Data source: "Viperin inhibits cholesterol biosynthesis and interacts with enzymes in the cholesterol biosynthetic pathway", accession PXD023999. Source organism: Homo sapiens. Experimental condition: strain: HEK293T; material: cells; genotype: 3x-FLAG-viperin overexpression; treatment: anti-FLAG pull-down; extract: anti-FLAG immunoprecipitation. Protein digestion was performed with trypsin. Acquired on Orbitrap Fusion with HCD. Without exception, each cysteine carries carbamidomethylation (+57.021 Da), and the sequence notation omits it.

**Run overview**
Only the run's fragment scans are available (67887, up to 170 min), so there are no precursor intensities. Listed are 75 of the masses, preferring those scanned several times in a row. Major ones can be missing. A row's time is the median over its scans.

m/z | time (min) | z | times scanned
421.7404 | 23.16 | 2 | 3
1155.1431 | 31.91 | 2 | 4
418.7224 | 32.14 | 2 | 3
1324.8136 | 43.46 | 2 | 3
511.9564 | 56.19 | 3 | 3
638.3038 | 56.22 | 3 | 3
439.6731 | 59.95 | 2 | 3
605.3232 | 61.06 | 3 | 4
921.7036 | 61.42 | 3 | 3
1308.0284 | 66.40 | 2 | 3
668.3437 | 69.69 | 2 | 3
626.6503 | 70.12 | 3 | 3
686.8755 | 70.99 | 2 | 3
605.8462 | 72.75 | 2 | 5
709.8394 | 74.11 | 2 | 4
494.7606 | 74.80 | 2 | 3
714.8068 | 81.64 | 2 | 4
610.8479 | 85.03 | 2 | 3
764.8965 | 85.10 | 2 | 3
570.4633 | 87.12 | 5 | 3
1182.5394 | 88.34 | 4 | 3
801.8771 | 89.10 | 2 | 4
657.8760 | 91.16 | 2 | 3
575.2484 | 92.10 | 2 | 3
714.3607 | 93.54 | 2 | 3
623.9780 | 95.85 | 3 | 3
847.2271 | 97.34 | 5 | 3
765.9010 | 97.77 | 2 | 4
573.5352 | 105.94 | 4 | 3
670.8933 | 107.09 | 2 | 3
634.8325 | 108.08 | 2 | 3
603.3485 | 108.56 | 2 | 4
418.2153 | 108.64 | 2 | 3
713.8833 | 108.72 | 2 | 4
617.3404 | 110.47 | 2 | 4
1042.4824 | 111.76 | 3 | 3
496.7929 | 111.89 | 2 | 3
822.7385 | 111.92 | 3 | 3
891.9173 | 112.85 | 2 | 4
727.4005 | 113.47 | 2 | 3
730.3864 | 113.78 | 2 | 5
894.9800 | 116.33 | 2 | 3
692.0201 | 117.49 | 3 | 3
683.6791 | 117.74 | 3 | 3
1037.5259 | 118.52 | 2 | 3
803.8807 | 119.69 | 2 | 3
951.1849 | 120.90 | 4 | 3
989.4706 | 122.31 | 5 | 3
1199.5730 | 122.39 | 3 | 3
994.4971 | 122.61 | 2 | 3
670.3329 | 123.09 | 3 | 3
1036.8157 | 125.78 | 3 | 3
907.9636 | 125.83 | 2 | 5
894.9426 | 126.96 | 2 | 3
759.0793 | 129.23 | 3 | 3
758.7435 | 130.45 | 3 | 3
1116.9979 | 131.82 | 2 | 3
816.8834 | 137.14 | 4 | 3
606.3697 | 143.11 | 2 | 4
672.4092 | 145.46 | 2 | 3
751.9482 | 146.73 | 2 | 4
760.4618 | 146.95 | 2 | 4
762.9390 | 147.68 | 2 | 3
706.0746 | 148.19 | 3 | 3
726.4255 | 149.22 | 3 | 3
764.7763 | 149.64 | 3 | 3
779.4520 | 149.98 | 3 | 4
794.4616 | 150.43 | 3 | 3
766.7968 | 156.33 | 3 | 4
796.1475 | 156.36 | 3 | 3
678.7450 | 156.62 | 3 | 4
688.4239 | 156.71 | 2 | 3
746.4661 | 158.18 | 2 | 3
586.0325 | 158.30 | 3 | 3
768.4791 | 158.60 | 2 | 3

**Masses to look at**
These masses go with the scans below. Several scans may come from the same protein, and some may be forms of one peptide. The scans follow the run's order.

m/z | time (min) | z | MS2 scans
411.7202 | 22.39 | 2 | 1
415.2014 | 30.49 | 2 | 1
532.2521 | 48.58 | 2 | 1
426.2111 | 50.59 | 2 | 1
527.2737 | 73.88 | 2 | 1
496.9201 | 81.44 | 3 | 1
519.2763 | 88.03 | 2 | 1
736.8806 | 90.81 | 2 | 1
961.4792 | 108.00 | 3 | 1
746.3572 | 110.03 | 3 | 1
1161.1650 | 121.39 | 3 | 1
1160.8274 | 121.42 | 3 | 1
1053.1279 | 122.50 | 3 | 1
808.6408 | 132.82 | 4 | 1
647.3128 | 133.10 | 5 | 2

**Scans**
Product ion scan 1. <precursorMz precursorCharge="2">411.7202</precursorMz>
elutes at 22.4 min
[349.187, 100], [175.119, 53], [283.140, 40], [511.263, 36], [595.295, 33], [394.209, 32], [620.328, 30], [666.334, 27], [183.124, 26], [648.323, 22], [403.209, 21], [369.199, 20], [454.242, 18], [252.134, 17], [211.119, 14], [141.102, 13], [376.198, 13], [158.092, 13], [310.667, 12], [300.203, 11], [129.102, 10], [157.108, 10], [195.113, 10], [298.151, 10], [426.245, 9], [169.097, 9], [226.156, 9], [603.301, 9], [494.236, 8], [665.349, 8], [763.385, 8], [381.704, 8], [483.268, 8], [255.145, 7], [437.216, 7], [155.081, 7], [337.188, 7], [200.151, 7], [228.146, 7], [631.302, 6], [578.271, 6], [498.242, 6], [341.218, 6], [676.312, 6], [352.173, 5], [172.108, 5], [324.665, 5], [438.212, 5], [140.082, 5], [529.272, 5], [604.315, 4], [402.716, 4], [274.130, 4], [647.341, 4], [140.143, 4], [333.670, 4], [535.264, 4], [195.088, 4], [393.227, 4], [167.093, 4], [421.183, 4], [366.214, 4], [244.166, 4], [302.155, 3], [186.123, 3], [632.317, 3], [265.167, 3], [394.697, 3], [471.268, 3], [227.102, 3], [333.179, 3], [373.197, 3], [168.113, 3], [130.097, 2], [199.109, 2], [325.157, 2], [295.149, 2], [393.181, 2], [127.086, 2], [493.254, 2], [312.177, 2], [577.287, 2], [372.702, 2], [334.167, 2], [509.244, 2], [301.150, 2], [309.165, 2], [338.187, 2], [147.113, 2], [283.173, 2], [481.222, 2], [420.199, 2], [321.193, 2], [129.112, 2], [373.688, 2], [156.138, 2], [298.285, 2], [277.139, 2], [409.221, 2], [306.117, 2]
Proposed peptides:
* RAPEGHR: high
Protein: Torsin-3A (TOR3A, Q9H497)
Ions assigned:
| m/z | ion |
|---|---|
| 175.119 | y1 +R |
| 312.177 | y2 +H |
| 369.199 | y3 +G |
| 498.242 | y4 +E |
| 595.295 | y5 +P |
| 298.151 | y5 2+ |
| 666.334 | y6 +A |
| 333.670 | y6 2+ |
| 228.146 | b2 +RA |
| 454.242 | b4 +PE |
| 511.263 | b5 +G |
| 648.323 | b6 +H |
| 324.665 | b6 2+ |
| 157.108 | y1-H2O |
| 158.092 | y1-NH3 |
| 295.149 | y2-NH3 |
| 352.173 | y3-NH3 |
| 577.287 | y5-H2O |
| 578.271 | y5-NH3 |
| 325.157 | y6-NH3 2+ |
| 211.119 | b2-NH3 |
| 437.216 | b4-NH3 |
| 493.254 | b5-H2O |
| 494.236 | b5-NH3 |
| 129.112 | a1 |
| 200.151 | a2 |
| 426.245 | a4 |
| 483.268 | a5 |
| 620.328 | a6 |
| 402.716 | p-H2O 2+ |
| 403.209 | p-NH3 2+ |
| 421.183 | internal PEGH |

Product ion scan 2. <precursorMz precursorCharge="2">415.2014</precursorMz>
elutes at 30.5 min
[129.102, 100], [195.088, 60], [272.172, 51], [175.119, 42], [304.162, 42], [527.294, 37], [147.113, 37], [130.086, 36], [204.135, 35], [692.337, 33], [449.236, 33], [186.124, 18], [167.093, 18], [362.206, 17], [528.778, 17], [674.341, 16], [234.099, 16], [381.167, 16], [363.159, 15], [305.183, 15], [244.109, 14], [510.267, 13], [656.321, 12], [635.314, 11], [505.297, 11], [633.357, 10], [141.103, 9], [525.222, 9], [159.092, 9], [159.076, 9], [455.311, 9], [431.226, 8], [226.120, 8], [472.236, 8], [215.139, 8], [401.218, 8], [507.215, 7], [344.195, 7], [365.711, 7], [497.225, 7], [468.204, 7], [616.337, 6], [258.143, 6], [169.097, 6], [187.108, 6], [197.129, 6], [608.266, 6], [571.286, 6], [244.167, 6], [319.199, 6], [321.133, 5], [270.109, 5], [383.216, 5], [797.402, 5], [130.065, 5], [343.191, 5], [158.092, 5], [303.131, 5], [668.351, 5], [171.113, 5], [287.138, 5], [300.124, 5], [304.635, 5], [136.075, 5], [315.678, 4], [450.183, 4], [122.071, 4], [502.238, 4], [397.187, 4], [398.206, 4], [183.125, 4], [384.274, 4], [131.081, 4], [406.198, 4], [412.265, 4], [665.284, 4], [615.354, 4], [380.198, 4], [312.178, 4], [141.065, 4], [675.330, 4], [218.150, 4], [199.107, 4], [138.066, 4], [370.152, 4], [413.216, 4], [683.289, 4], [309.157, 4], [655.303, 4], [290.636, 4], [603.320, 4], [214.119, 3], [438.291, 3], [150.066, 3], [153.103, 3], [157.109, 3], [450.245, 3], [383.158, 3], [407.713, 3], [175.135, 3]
Proposed peptides:
* HGWSGTGK: high
Protein: Torsin-3A (TOR3A, Q9H497)
Ions assigned:
| m/z | ion |
|---|---|
| 147.113 | y1 +K |
| 204.135 | y2 +G |
| 305.183 | y3 +T |
| 362.206 | y4 +G |
| 449.236 | y5 +S |
| 635.314 | y6 +W |
| 692.337 | y7 +G |
| 195.088 | b2 +HG |
| 381.167 | b3 +W |
| 468.204 | b4 +S |
| 525.222 | b5 +G |
| 683.289 | b7 +TG |
| 129.102 | y1-H2O |
| 130.086 | y1-NH3 |
| 186.124 | y2-H2O |
| 187.108 | y2-NH3 |
| 344.195 | y4-H2O |
| 431.226 | y5-H2O |
| 309.157 | y6-H2O 2+ |
| 363.159 | b3-H2O |
| 507.215 | b5-H2O |
| 304.635 | b6-H2O 2+ |
| 665.284 | b7-H2O |
| 167.093 | a2 |
| 497.225 | a5 |
| 406.198 | p-H2O 2+ |
| 303.131 | internal SGTG |
| 159.092 | immonium W |

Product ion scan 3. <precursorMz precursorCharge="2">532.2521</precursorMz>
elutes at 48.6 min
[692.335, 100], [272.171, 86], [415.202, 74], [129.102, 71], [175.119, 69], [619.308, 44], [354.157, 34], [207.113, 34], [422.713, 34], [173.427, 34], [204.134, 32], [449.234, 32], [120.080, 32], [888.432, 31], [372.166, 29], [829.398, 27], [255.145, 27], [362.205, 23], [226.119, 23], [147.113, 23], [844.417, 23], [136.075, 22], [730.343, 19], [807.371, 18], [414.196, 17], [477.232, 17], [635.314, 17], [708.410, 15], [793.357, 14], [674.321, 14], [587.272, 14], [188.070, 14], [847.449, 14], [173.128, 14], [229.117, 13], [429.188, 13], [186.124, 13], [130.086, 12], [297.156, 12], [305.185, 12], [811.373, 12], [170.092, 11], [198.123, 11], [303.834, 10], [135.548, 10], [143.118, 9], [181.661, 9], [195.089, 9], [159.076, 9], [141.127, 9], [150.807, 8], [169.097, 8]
Compared with scan 2, the neutral mass is about 234.10 Da heavier. Recurring here: scan 2's y1, y2, y3, y4, y5, y6 and y7. Moved by the same mass: that scan's b2 to 429.188 (b4 here).
Proposed peptides:
* SFHGWSGTGK: high
Protein: Torsin-3A (TOR3A, Q9H497)
Ions assigned:
| m/z | ion |
|---|---|
| 147.113 | y1 +K |
| 204.134 | y2 +G |
| 305.185 | y3 +T |
| 362.205 | y4 +G |
| 449.234 | y5 +S |
| 635.314 | y6 +W |
| 692.335 | y7 +G |
| 829.398 | y8 +H |
| 415.202 | y8 2+ |
| 372.166 | b3 +SFH |
| 429.188 | b4 +G |
| 129.102 | y1-H2O |
| 130.086 | y1-NH3 |
| 186.124 | y2-H2O |
| 674.321 | y7-H2O |
| 811.373 | y8-H2O |
| 354.157 | b3-H2O |
| 207.113 | a2 |
| 159.076 | internal GT |
| 195.089 | internal HG |
| 120.080 | immonium F |

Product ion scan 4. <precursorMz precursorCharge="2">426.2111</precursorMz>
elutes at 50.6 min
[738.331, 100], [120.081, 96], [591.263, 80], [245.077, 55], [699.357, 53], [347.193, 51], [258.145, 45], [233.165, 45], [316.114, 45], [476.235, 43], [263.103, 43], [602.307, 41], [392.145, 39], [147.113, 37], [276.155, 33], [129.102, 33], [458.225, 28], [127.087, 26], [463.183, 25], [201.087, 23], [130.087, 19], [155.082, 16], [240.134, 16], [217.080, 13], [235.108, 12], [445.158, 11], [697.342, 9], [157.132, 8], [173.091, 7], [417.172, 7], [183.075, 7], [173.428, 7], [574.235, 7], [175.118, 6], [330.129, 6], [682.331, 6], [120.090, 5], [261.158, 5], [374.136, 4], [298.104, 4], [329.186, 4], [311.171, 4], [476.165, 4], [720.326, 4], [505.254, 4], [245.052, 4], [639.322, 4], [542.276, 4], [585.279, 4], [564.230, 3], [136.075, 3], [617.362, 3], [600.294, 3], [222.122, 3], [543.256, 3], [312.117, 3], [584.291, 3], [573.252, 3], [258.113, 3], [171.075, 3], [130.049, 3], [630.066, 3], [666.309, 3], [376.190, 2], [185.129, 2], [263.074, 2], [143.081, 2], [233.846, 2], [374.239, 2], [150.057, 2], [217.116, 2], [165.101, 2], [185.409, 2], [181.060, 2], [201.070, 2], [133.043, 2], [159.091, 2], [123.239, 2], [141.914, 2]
Proposed peptides:
* IFDEAEK: high
Protein: Torsin-3A (TOR3A, Q9H497)
Ions assigned:
| m/z | ion |
|---|---|
| 147.113 | y1 +K |
| 276.155 | y2 +E |
| 347.193 | y3 +A |
| 476.235 | y4 +E |
| 591.263 | y5 +D |
| 738.331 | y6 +F |
| 261.158 | b2 +IF |
| 376.190 | b3 +D |
| 129.102 | y1-H2O |
| 130.087 | y1-NH3 |
| 258.145 | y2-H2O |
| 329.186 | y3-H2O |
| 458.225 | y4-H2O |
| 573.252 | y5-H2O |
| 574.235 | y5-NH3 |
| 720.326 | y6-H2O |
| 233.165 | a2 |
| 173.091 | internal EA-CO |
| 183.075 | internal EA-H2O |
| 201.087 | internal EA |
| 217.080 | internal DE-CO |
| 235.108 | internal FD-CO |
| 245.077 | internal DE |
| 263.103 | internal FD |
| 298.104 | internal DEA-H2O |
| 312.117 | internal EAE-H2O |
| 316.114 | internal DEA |
| 330.129 | internal EAE |
| 374.136 | internal FDE-H2O |
| 392.145 | internal FDE |
| 445.158 | internal DEAE |
| 463.183 | internal FDEA |
| 120.081 | immonium F |

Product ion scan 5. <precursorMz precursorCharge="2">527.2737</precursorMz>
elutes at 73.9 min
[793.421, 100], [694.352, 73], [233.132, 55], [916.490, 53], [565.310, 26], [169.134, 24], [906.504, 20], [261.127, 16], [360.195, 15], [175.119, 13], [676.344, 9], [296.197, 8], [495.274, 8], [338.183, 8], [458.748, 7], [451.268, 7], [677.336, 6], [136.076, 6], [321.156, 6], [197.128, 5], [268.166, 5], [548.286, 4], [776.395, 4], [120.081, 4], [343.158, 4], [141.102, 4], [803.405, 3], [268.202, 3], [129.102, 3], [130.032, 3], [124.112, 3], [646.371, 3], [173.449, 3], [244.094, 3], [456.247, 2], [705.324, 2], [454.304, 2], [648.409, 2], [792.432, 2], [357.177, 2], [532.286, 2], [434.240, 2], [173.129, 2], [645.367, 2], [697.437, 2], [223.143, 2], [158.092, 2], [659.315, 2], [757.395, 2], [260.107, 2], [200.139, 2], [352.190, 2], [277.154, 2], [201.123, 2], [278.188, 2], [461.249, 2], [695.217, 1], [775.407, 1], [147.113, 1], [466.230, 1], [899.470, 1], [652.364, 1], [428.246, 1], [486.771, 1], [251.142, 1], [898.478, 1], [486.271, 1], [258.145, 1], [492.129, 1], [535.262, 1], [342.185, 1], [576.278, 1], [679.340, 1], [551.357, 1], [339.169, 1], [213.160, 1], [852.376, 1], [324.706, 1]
Proposed peptides:
* M[Oxidation]LVENLYR: high
Protein: Torsin-3A (TOR3A, Q9H497)
Ions assigned:
| m/z | ion |
|---|---|
| 175.119 | y1 +R |
| 338.183 | y2 +Y |
| 451.268 | y3 +L |
| 565.310 | y4 +N |
| 694.352 | y5 +E |
| 793.421 | y6 +V |
| 906.504 | y7 +L |
| 261.127 | b2 +M[Oxidation]L |
| 360.195 | b3 +V |
| 158.092 | y1-NH3 |
| 321.156 | y2-NH3 |
| 434.240 | y3-NH3 |
| 548.286 | y4-NH3 |
| 676.344 | y5-H2O |
| 339.169 | y5-NH3 2+ |
| 775.407 | y6-H2O |
| 776.395 | y6-NH3 |
| 197.128 | b2-CH4SO |
| 296.197 | b3-CH4SO |
| 342.185 | b3-H2O |
| 652.364 | b6-CH4SO |
| 233.132 | a2 |
| 495.274 | p-CH4SO 2+ |
| 213.160 | internal LV |
| 244.094 | internal EN |
| 277.154 | internal LY |
| 357.177 | internal ENL |
| 456.247 | internal LVEN |
| 136.076 | immonium Y |

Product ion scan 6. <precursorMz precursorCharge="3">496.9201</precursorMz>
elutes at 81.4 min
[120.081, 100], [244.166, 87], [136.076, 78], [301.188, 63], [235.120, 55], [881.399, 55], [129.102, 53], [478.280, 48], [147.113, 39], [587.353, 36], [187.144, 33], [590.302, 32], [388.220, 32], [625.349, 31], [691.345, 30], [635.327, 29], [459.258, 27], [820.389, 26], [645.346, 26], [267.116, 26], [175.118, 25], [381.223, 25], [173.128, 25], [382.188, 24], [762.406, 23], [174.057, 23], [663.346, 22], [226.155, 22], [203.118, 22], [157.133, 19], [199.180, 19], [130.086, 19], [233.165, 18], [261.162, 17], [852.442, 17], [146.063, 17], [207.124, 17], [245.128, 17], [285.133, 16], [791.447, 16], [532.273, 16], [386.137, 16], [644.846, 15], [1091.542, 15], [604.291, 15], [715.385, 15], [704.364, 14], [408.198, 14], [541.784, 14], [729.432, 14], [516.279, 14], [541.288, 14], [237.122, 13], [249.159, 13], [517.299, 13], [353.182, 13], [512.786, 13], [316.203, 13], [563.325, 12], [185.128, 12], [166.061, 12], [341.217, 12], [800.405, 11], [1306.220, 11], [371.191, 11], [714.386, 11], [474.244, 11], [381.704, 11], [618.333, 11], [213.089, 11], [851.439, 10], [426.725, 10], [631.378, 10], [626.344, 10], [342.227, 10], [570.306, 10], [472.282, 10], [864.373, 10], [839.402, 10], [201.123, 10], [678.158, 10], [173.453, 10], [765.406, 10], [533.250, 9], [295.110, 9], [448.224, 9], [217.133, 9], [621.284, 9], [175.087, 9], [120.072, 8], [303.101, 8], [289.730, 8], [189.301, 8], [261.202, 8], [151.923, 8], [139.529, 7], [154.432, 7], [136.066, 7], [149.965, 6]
Proposed peptides:
* M[Oxidation]FIATFHFPHPK: high
Protein: Torsin-3A (TOR3A, Q9H497)
Ions assigned:
| m/z | ion |
|---|---|
| 147.113 | y1 +K |
| 244.166 | y2 +P |
| 381.223 | y3 +H |
| 478.280 | y4 +P |
| 625.349 | y5 +F |
| 762.406 | y6 +H |
| 381.704 | y6 2+ |
| 541.288 | y9 2+ +ATF |
| 295.110 | b2 +M[Oxidation]F |
| 408.198 | b3 +I |
| 129.102 | y1-H2O |
| 130.086 | y1-NH3 |
| 226.155 | y2-H2O |
| 532.273 | y9-H2O 2+ |
| 516.279 | b5-CH4SO |
| 663.346 | b6-CH4SO |
| 800.405 | b7-CH4SO |
| 267.116 | a2 |
| 382.188 | internal HFP |
| 533.250 | internal TFHF |
| 120.081 | immonium F |

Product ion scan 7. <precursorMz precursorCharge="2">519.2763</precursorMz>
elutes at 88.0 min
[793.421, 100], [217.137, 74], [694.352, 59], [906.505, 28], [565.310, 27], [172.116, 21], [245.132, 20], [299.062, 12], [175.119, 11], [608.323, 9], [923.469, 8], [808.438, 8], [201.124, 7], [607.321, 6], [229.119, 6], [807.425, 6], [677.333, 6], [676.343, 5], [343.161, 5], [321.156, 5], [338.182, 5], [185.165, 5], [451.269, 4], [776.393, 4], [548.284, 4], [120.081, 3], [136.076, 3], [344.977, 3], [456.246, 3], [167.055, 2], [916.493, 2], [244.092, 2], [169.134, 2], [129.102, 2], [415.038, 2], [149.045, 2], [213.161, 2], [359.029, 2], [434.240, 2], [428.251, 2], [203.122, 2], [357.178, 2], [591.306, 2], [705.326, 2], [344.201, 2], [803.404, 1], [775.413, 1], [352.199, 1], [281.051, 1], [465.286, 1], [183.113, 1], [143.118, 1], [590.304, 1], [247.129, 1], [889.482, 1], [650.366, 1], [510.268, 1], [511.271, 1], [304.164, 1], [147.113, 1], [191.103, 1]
Relative to scan 5, the neutral mass is about 15.99 Da lighter. The peaks in common include that scan's y1, y2, y3, y4, y5, y6 and y7. Shifted by that mass: that scan's b2 to 245.132, b3 to 344.201.
Proposed peptides:
* MLVENLYR: high
Protein: Torsin-3A (TOR3A, Q9H497)
Ions assigned:
| m/z | ion |
|---|---|
| 175.119 | y1 +R |
| 338.182 | y2 +Y |
| 451.269 | y3 +L |
| 565.310 | y4 +N |
| 694.352 | y5 +E |
| 793.421 | y6 +V |
| 906.505 | y7 +L |
| 245.132 | b2 +ML |
| 344.201 | b3 +V |
| 321.156 | y2-NH3 |
| 434.240 | y3-NH3 |
| 548.284 | y4-NH3 |
| 676.343 | y5-H2O |
| 677.333 | y5-NH3 |
| 775.413 | y6-H2O |
| 776.393 | y6-NH3 |
| 889.482 | y7-NH3 |
| 217.137 | a2 |
| 510.268 | p-H2O 2+ |
| 185.165 | internal LV-CO |
| 201.124 | internal VE-CO |
| 213.161 | internal LV |
| 229.119 | internal VE |
| 244.092 | internal EN |
| 343.161 | internal VEN |
| 357.178 | internal ENL |
| 456.246 | internal LVEN |
| 136.076 | immonium Y |

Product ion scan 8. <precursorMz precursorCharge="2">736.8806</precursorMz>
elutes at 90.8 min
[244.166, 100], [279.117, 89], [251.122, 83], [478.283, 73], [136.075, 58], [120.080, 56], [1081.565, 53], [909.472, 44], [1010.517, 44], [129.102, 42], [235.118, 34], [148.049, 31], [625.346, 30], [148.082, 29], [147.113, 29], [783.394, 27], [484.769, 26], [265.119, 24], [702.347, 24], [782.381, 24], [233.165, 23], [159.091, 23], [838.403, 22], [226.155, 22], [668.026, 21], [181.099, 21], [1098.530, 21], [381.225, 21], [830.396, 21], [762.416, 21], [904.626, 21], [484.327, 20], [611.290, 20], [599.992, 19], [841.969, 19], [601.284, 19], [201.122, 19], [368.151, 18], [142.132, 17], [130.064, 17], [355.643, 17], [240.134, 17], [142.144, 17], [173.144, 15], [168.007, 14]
Compared with scan 6, this peptide measures about 15.99 Da lighter. Shared peaks include that scan's y1, y2, y3, y4, y5 and y6. Moved by the same mass: that scan's b2 to 279.117.
Proposed peptides:
* MFIATFHFPHPK: high
Protein: Torsin-3A (TOR3A, Q9H497)
Ions assigned:
| m/z | ion |
|---|---|
| 147.113 | y1 +K |
| 244.166 | y2 +P |
| 381.225 | y3 +H |
| 478.283 | y4 +P |
| 625.346 | y5 +F |
| 762.416 | y6 +H |
| 909.472 | y7 +F |
| 1010.517 | y8 +T |
| 1081.565 | y9 +A |
| 279.117 | b2 +MF |
| 129.102 | y1-H2O |
| 226.155 | y2-H2O |
| 830.396 | b7-H2O |
| 251.122 | a2 |
| 235.118 | internal PH |
| 120.080 | immonium F |

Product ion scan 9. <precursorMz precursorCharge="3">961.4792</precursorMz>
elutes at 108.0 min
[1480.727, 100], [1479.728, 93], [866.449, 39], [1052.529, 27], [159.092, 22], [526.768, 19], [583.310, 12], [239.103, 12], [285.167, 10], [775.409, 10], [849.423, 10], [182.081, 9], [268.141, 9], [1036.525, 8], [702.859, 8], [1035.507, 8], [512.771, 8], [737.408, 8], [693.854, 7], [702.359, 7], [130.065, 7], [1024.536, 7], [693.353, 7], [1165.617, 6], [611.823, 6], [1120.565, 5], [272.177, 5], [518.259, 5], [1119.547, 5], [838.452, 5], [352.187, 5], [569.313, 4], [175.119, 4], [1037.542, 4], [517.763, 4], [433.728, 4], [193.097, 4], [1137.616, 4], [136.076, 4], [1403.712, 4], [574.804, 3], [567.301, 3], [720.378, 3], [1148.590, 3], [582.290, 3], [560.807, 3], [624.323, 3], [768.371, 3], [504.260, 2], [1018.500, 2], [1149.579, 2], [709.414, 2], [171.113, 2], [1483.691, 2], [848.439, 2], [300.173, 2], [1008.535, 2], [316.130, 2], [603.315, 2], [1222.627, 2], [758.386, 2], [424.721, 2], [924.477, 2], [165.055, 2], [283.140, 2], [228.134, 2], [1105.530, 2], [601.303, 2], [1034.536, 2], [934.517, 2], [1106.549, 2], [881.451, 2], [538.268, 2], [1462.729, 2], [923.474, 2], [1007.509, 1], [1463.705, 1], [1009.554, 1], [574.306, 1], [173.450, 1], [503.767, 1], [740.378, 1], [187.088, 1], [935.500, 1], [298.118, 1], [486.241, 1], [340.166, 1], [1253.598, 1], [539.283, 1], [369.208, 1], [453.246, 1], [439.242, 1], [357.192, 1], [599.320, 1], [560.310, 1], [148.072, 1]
Proposed peptides:
* QRPGQGLEWIGYINPGNGYTKYNEK: fairly high
Ions assigned:
| m/z | ion |
|---|---|
| 285.167 | b2 +QR |
| 439.242 | b4 +PG |
| 567.301 | b5 +Q |
| 624.323 | b6 +G |
| 737.408 | b7 +L |
| 369.208 | b7 2+ |
| 866.449 | b8 +E |
| 433.728 | b8 2+ |
| 1052.529 | b9 +W |
| 526.768 | b9 2+ |
| 1165.617 | b10 +I |
| 583.310 | b10 2+ |
| 1222.627 | b11 +G |
| 611.823 | b11 2+ |
| 693.353 | b12 2+ +Y |
| 187.088 | y3-NH3 2+ |
| 1479.728 | y13-H2O |
| 268.141 | b2-NH3 |
| 720.378 | b7-NH3 |
| 848.439 | b8-H2O |
| 849.423 | b8-NH3 |
| 424.721 | b8-H2O 2+ |
| 1035.507 | b9-NH3 |
| 517.763 | b9-H2O 2+ |
| 518.259 | b9-NH3 2+ |
| 1148.590 | b10-NH3 |
| 574.306 | b10-H2O 2+ |
| 709.414 | a7 |
| 838.452 | a8 |
| 1024.536 | a9 |
| 1137.616 | a10 |
| 171.113 | internal GL |
| 228.134 | internal IN |
| 272.177 | internal WI-CO |
| 283.140 | internal PGQ |
| 298.118 | internal EW-H2O |
| 300.173 | internal WI |
| 316.130 | internal EW |
| 357.192 | internal WIG |
| 453.246 | internal PGQGL |
| 582.290 | internal PGQGLE |
| 136.076 | immonium Y |
| 159.092 | immonium W |
| 693.854 | b12 2+ isotope |
| 1480.727 | y13-H2O isotope |

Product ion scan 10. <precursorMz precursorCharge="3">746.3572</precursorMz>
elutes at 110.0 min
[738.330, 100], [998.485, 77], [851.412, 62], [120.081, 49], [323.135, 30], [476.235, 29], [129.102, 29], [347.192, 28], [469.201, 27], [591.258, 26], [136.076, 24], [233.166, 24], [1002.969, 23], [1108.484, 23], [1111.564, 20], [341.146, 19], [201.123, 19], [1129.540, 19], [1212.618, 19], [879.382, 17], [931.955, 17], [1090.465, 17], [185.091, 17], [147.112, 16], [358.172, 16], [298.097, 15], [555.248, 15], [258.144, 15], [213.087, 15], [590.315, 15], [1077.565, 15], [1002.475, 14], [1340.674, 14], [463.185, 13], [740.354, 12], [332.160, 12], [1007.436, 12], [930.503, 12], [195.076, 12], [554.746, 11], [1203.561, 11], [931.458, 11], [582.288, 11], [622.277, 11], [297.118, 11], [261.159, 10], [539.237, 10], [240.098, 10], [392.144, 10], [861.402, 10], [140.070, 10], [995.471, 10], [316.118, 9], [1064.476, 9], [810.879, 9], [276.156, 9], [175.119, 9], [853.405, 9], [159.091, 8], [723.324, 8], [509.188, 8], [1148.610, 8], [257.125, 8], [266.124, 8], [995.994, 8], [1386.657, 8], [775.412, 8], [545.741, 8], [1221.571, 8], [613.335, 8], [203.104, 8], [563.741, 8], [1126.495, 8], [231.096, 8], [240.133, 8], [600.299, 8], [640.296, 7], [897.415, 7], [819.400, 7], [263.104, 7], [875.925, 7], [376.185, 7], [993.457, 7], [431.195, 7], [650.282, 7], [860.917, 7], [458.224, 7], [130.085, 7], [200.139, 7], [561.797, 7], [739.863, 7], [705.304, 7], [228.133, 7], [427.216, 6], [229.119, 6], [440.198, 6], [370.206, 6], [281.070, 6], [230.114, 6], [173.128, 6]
Relative to scan 4, the neutral mass is about 1385.64 Da heavier. The peaks in common include scan 4's y1, y2, y3, y4, y5 and y6.
Proposed peptides:
* ETQQLCHQTLFIFDEAEK: high
Protein: Torsin-3A (TOR3A, Q9H497)
Ions assigned:
| m/z | ion |
|---|---|
| 147.112 | y1 +K |
| 276.156 | y2 +E |
| 347.192 | y3 +A |
| 476.235 | y4 +E |
| 591.258 | y5 +D |
| 738.330 | y6 +F |
| 851.412 | y7 +I |
| 998.485 | y8 +F |
| 1111.564 | y9 +L |
| 1212.618 | y10 +T |
| 1340.674 | y11 +Q |
| 875.925 | y14 2+ +LCH |
| 231.096 | b2 +ET |
| 600.299 | b5 +QQL |
| 1126.495 | b9 |
| 1386.657 | b11 +LF |
| 129.102 | y1-H2O |
| 130.085 | y1-NH3 |
| 258.144 | y2-H2O |
| 458.224 | y4-H2O |
| 810.879 | y13-NH3 2+ |
| 995.471 | y16-NH3 2+ |
| 213.087 | b2-H2O |
| 341.146 | b3-H2O |
| 469.201 | b4-H2O |
| 582.288 | b5-H2O |
| 879.382 | b7-H2O |
| 440.198 | b7-H2O 2+ |
| 1007.436 | b8-H2O |
| 1108.484 | b9-H2O |
| 554.746 | b9-H2O 2+ |
| 1221.571 | b10-H2O |
| 203.104 | a2 |
| 740.354 | p-H2O 3+ |
| 230.114 | internal TQ |
| 233.166 | internal LF-CO |
| 257.125 | internal QQ |
| 261.159 | internal LF |
| 263.104 | internal FD |
| 266.124 | internal HQ |
| 298.097 | internal CH |
| 358.172 | internal TQQ |
| 370.206 | internal QQL |
| 376.185 | internal IFD |
| 392.144 | internal FDE |
| 463.185 | internal FDEA |
| 539.237 | internal QLCH |
| 120.081 | immonium F |
| 555.248 | b9-H2O 2+ isotope |

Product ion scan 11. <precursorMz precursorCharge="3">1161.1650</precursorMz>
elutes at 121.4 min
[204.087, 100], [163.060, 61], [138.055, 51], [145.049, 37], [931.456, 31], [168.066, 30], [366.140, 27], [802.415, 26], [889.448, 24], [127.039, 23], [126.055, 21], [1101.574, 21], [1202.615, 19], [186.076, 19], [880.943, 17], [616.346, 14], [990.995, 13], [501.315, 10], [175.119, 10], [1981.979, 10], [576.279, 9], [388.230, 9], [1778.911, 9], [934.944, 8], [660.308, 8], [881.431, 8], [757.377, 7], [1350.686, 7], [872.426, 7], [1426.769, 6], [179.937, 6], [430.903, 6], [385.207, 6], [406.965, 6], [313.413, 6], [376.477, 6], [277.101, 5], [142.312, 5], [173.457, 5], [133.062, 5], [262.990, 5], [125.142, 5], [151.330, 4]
Proposed peptides:
* ISNN[Glycan:HexNAc2Hex8]FTGLEWDLNVR at M+1: fairly high
Protein: Torsin-3A (TOR3A, Q9H497)
Ions assigned:
| m/z | ion |
|---|---|
| 175.119 | y1 +R |
| 388.230 | y3 +NV |
| 501.315 | y4 +L |
| 616.346 | y5 +D |
| 802.415 | y6 +W |
| 931.456 | y7 +E |
| 1101.574 | y9 +GL |
| 1202.615 | y10 +T |
| 576.279 | b5 |
| 660.308 | b6-NH3 |
| 138.055 | ox HexNAc fragment |
| 168.066 | ox HexNAc-2H2O |
| 186.076 | ox HexNAc-H2O |
| 204.087 | ox HexNAc |
| 366.140 | ox HexHexNAc |
| 889.448 | Y0 2+ |
| 990.995 | Y1 2+ |

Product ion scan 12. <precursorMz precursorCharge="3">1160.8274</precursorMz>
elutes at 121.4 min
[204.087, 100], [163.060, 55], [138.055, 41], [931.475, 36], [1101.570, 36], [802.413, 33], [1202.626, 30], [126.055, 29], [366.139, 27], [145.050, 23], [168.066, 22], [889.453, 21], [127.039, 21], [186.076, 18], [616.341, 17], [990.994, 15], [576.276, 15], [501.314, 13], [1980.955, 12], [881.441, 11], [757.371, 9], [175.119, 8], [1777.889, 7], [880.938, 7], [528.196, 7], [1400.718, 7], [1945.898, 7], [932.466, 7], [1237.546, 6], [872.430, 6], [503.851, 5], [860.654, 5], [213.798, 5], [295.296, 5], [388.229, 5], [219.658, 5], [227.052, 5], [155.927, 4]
Proposed peptides:
* ISNN[Glycan:HexNAc2Hex8]FTGLEWDLNVR: fairly high
Protein: Torsin-3A (TOR3A, Q9H497)
Ions assigned:
| m/z | ion |
|---|---|
| 175.119 | y1 +R |
| 388.229 | y3 +NV |
| 501.314 | y4 +L |
| 616.341 | y5 +D |
| 802.413 | y6 +W |
| 1101.570 | y9 +GLE |
| 1202.626 | y10 +T |
| 576.276 | b5 |
| 138.055 | ox HexNAc fragment |
| 168.066 | ox HexNAc-2H2O |
| 186.076 | ox HexNAc-H2O |
| 204.087 | ox HexNAc |
| 366.139 | ox HexHexNAc |
| 528.196 | ox Hex2HexNAc |
| 889.453 | Y0 2+ |
| 990.994 | Y1 2+ |
| 1777.889 | Y0 |
| 1980.955 | Y1 |

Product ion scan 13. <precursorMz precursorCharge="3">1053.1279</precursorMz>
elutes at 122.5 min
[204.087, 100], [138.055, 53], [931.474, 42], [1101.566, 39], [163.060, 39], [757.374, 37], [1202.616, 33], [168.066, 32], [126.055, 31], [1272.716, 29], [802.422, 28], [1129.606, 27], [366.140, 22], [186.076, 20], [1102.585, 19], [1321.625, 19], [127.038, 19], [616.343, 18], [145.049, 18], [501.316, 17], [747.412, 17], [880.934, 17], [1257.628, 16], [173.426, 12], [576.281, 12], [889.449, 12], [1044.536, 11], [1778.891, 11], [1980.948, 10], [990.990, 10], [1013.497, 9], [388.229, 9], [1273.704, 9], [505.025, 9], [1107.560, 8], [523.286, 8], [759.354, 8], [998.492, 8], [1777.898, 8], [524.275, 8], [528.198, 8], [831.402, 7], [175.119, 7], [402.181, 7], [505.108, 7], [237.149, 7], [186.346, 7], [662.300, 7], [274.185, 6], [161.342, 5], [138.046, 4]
Proposed peptides:
* ISNN[Glycan:HexNAc2Hex6]FTGLEWDLNVR at M+1: fairly high
Protein: Torsin-3A (TOR3A, Q9H497)
Ions assigned:
| m/z | ion |
|---|---|
| 175.119 | y1 +R |
| 274.185 | y2 +V |
| 388.229 | y3 +N |
| 501.316 | y4 +L |
| 616.343 | y5 +D |
| 802.422 | y6 +W |
| 931.474 | y7 +E |
| 1044.536 | y8 +L |
| 1101.566 | y9 +G |
| 1202.616 | y10 +T |
| 576.281 | b5 |
| 138.055 | ox HexNAc fragment |
| 168.066 | ox HexNAc-2H2O |
| 186.076 | ox HexNAc-H2O |
| 204.087 | ox HexNAc |
| 366.140 | ox HexHexNAc |
| 528.198 | ox Hex2HexNAc |
| 889.449 | Y0 2+ |
| 990.990 | Y1 2+ |
| 1777.898 | Y0 |
| 1980.948 | Y1 |
| 1778.891 | Y0 isotope |

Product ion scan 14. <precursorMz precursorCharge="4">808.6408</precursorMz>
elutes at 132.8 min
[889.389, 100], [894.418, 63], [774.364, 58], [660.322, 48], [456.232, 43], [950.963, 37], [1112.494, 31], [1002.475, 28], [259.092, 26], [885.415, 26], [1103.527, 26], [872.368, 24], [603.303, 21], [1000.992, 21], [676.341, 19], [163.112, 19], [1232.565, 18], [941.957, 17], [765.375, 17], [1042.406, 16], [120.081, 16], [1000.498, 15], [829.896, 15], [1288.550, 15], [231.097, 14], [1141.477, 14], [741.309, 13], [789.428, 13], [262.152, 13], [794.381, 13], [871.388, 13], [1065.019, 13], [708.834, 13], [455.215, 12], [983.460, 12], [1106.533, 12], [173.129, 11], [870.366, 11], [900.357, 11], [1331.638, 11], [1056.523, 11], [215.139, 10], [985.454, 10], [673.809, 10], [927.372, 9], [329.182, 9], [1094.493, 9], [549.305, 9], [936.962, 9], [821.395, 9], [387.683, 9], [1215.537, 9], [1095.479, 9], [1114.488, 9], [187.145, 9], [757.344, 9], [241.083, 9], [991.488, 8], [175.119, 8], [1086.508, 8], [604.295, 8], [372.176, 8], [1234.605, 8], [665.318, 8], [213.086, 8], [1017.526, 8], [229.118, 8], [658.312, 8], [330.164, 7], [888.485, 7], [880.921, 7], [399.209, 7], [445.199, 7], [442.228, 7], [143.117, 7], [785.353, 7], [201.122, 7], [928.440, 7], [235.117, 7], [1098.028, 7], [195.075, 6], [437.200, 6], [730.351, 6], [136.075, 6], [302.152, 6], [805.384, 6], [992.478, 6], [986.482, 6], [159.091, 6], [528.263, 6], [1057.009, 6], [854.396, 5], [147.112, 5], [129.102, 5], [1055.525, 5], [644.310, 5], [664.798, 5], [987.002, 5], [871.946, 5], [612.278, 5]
Proposed peptides:
* EEITMEHLEPHLQAEIVETIDNGFGHSR: high
Protein: Torsin-3A (TOR3A, Q9H497)
Ions assigned:
| m/z | ion |
|---|---|
| 175.119 | y1 +R |
| 262.152 | y2 +S |
| 399.209 | y3 +H |
| 456.232 | y4 +G |
| 603.303 | y5 +F |
| 302.152 | y5 2+ |
| 660.322 | y6 +G |
| 774.364 | y7 +N |
| 387.683 | y7 2+ |
| 889.389 | y8 +D |
| 445.199 | y8 2+ |
| 1002.475 | y9 +I |
| 1103.527 | y10 +T |
| 1232.565 | y11 +E |
| 1331.638 | y12 +V |
| 259.092 | b2 +EE |
| 372.176 | b3 +I |
| 870.366 | b7 |
| 983.460 | b8 +L |
| 1112.494 | b9 +E |
| 673.809 | b11 2+ +PH |
| 730.351 | b12 2+ +L |
| 794.381 | b13 2+ +Q |
| 829.896 | b14 2+ +A |
| 894.418 | b15 2+ +E |
| 950.963 | b16 2+ +I |
| 1000.498 | b17 2+ +V |
| 1065.019 | b18 2+ +E |
| 757.344 | y7-NH3 |
| 871.388 | y8-H2O |
| 872.368 | y8-NH3 |
| 985.454 | y9-NH3 |
| 1086.508 | y10-NH3 |
| 1215.537 | y11-NH3 |
| 241.083 | b2-H2O |
| 455.215 | b4-H2O |
| 1094.493 | b9-H2O |
| 664.798 | b11-H2O 2+ |
| 885.415 | b15-H2O 2+ |
| 941.957 | b16-H2O 2+ |
| 991.488 | b17-H2O 2+ |
| 1106.533 | b19-H2O 2+ |
| 231.097 | a2 |
| 187.145 | internal IT-CO |
| 201.122 | internal VE-CO |
| 215.139 | internal IT |
| 229.118 | internal VE |
| 235.117 | internal PH |
| 330.164 | internal VET |
| 442.228 | internal LQAE |
| 676.341 | internal PHLQAE |
| 120.081 | immonium F |
| 1000.992 | b17 2+ isotope |

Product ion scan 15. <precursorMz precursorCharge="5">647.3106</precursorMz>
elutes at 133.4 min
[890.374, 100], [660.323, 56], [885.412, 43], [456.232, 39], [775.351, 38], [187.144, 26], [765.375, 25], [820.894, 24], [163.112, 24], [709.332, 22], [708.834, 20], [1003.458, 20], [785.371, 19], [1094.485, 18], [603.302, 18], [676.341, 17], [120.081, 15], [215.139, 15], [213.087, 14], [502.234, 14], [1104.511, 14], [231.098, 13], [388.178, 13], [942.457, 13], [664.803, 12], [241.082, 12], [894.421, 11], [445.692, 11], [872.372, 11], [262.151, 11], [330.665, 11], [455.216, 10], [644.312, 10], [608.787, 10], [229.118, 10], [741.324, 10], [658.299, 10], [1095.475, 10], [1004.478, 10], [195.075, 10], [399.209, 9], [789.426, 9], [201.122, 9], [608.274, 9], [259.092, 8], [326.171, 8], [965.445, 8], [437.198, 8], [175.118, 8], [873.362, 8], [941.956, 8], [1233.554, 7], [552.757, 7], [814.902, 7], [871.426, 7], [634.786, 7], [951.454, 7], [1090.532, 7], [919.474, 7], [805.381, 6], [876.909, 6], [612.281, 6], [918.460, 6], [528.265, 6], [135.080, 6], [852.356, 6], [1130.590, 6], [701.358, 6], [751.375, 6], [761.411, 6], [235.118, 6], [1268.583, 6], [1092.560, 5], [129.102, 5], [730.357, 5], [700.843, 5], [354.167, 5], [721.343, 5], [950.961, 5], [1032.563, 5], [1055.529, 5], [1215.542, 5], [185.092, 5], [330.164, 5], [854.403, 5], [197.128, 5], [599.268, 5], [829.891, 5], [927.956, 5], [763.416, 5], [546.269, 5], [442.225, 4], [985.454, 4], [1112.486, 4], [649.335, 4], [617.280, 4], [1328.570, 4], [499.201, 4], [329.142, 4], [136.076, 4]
Compared with scan 14, this peptide measures about 0.98 Da heavier. Recurring here: scan 14's b15 2+, b16 2+, y1, y2, y3, y4, y5 and y6. Moved by the same mass, divided by the ion's charge: that scan's y7 to 775.351, y7 2+ to 388.178, y8 to 890.374, y8 2+ to 445.692, y9 to 1003.458.
Proposed peptides:
* EEITMEHLEPHLQAEIVETIDN[Deamidated]GFGHSR: high
Protein: Torsin-3A (TOR3A, Q9H497)
Ions assigned:
| m/z | ion |
|---|---|
| 175.118 | y1 +R |
| 262.151 | y2 +S |
| 399.209 | y3 +H |
| 456.232 | y4 +G |
| 603.302 | y5 +F |
| 660.323 | y6 +G |
| 330.665 | y6 2+ |
| 775.351 | y7 +N[Deamidated] |
| 388.178 | y7 2+ |
| 890.374 | y8 +D |
| 445.692 | y8 2+ |
| 1003.458 | y9 +I |
| 502.234 | y9 2+ |
| 1104.511 | y10 +T |
| 552.757 | y10 2+ |
| 1233.554 | y11 +E |
| 617.280 | y11 2+ |
| 259.092 | b2 +EE |
| 1112.486 | b9 |
| 730.357 | b12 2+ +PHL |
| 829.891 | b14 2+ +QA |
| 894.421 | b15 2+ +E |
| 950.961 | b16 2+ +I |
| 872.372 | y8-H2O |
| 985.454 | y9-H2O |
| 1215.542 | y11-H2O |
| 608.274 | y11-H2O 2+ |
| 658.299 | y12-NH3 2+ |
| 241.082 | b2-H2O |
| 354.167 | b3-H2O |
| 455.216 | b4-H2O |
| 852.356 | b7-H2O |
| 965.445 | b8-H2O |
| 1094.485 | b9-H2O |
| 664.803 | b11-H2O 2+ |
| 721.343 | b12-H2O 2+ |
| 785.371 | b13-H2O 2+ |
| 820.894 | b14-H2O 2+ |
| 885.412 | b15-H2O 2+ |
| 941.956 | b16-H2O 2+ |
| 942.457 | b16-NH3 2+ |
| 231.098 | a2 |
| 187.144 | internal IT-CO |
| 197.128 | internal IT-H2O |
| 201.122 | internal VE-CO |
| 215.139 | internal IT |
| 229.118 | internal VE |
| 235.118 | internal PH |
| 330.164 | internal VET |
| 676.341 | internal PHLQAE |
| 120.081 | immonium F |

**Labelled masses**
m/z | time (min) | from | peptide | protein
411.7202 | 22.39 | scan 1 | RAPEGHR | TOR3A
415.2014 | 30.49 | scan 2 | HGWSGTGK | TOR3A
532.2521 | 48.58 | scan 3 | SFHGWSGTGK | TOR3A
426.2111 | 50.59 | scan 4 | IFDEAEK | TOR3A
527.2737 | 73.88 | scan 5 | M[Oxidation]LVENLYR | TOR3A
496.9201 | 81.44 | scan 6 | M[Oxidation]FIATFHFPHPK | TOR3A
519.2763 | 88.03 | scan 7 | MLVENLYR | TOR3A
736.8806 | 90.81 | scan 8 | MFIATFHFPHPK | TOR3A
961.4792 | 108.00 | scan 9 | QRPGQGLEWIGYINPGNGYTKYNEK | -
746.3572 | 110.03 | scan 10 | ETQQLCHQTLFIFDEAEK | TOR3A
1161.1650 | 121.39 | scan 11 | ISNN[Glycan:HexNAc2Hex8]FTGLEWDLNVR at M+1 | TOR3A
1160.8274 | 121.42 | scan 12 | ISNN[Glycan:HexNAc2Hex8]FTGLEWDLNVR | TOR3A
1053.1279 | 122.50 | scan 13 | ISNN[Glycan:HexNAc2Hex6]FTGLEWDLNVR at M+1 | TOR3A
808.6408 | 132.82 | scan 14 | EEITMEHLEPHLQAEIVETIDNGFGHSR | TOR3A
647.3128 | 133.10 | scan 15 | EEITMEHLEPHLQAEIVETIDN[Deamidated]GFGHSR | TOR3A

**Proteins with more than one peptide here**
- Scans 1, 2, 3, 4, 5, 6, 7, 8, 10, 11, 12, 13, 14 and 15: 9 peptides of Torsin-3A (TOR3A, Q9H497). These scans cover residues 119-133, 164-173, 179-186, 196-207, 222-239, 255-261 and 295-322 of its 397 residues.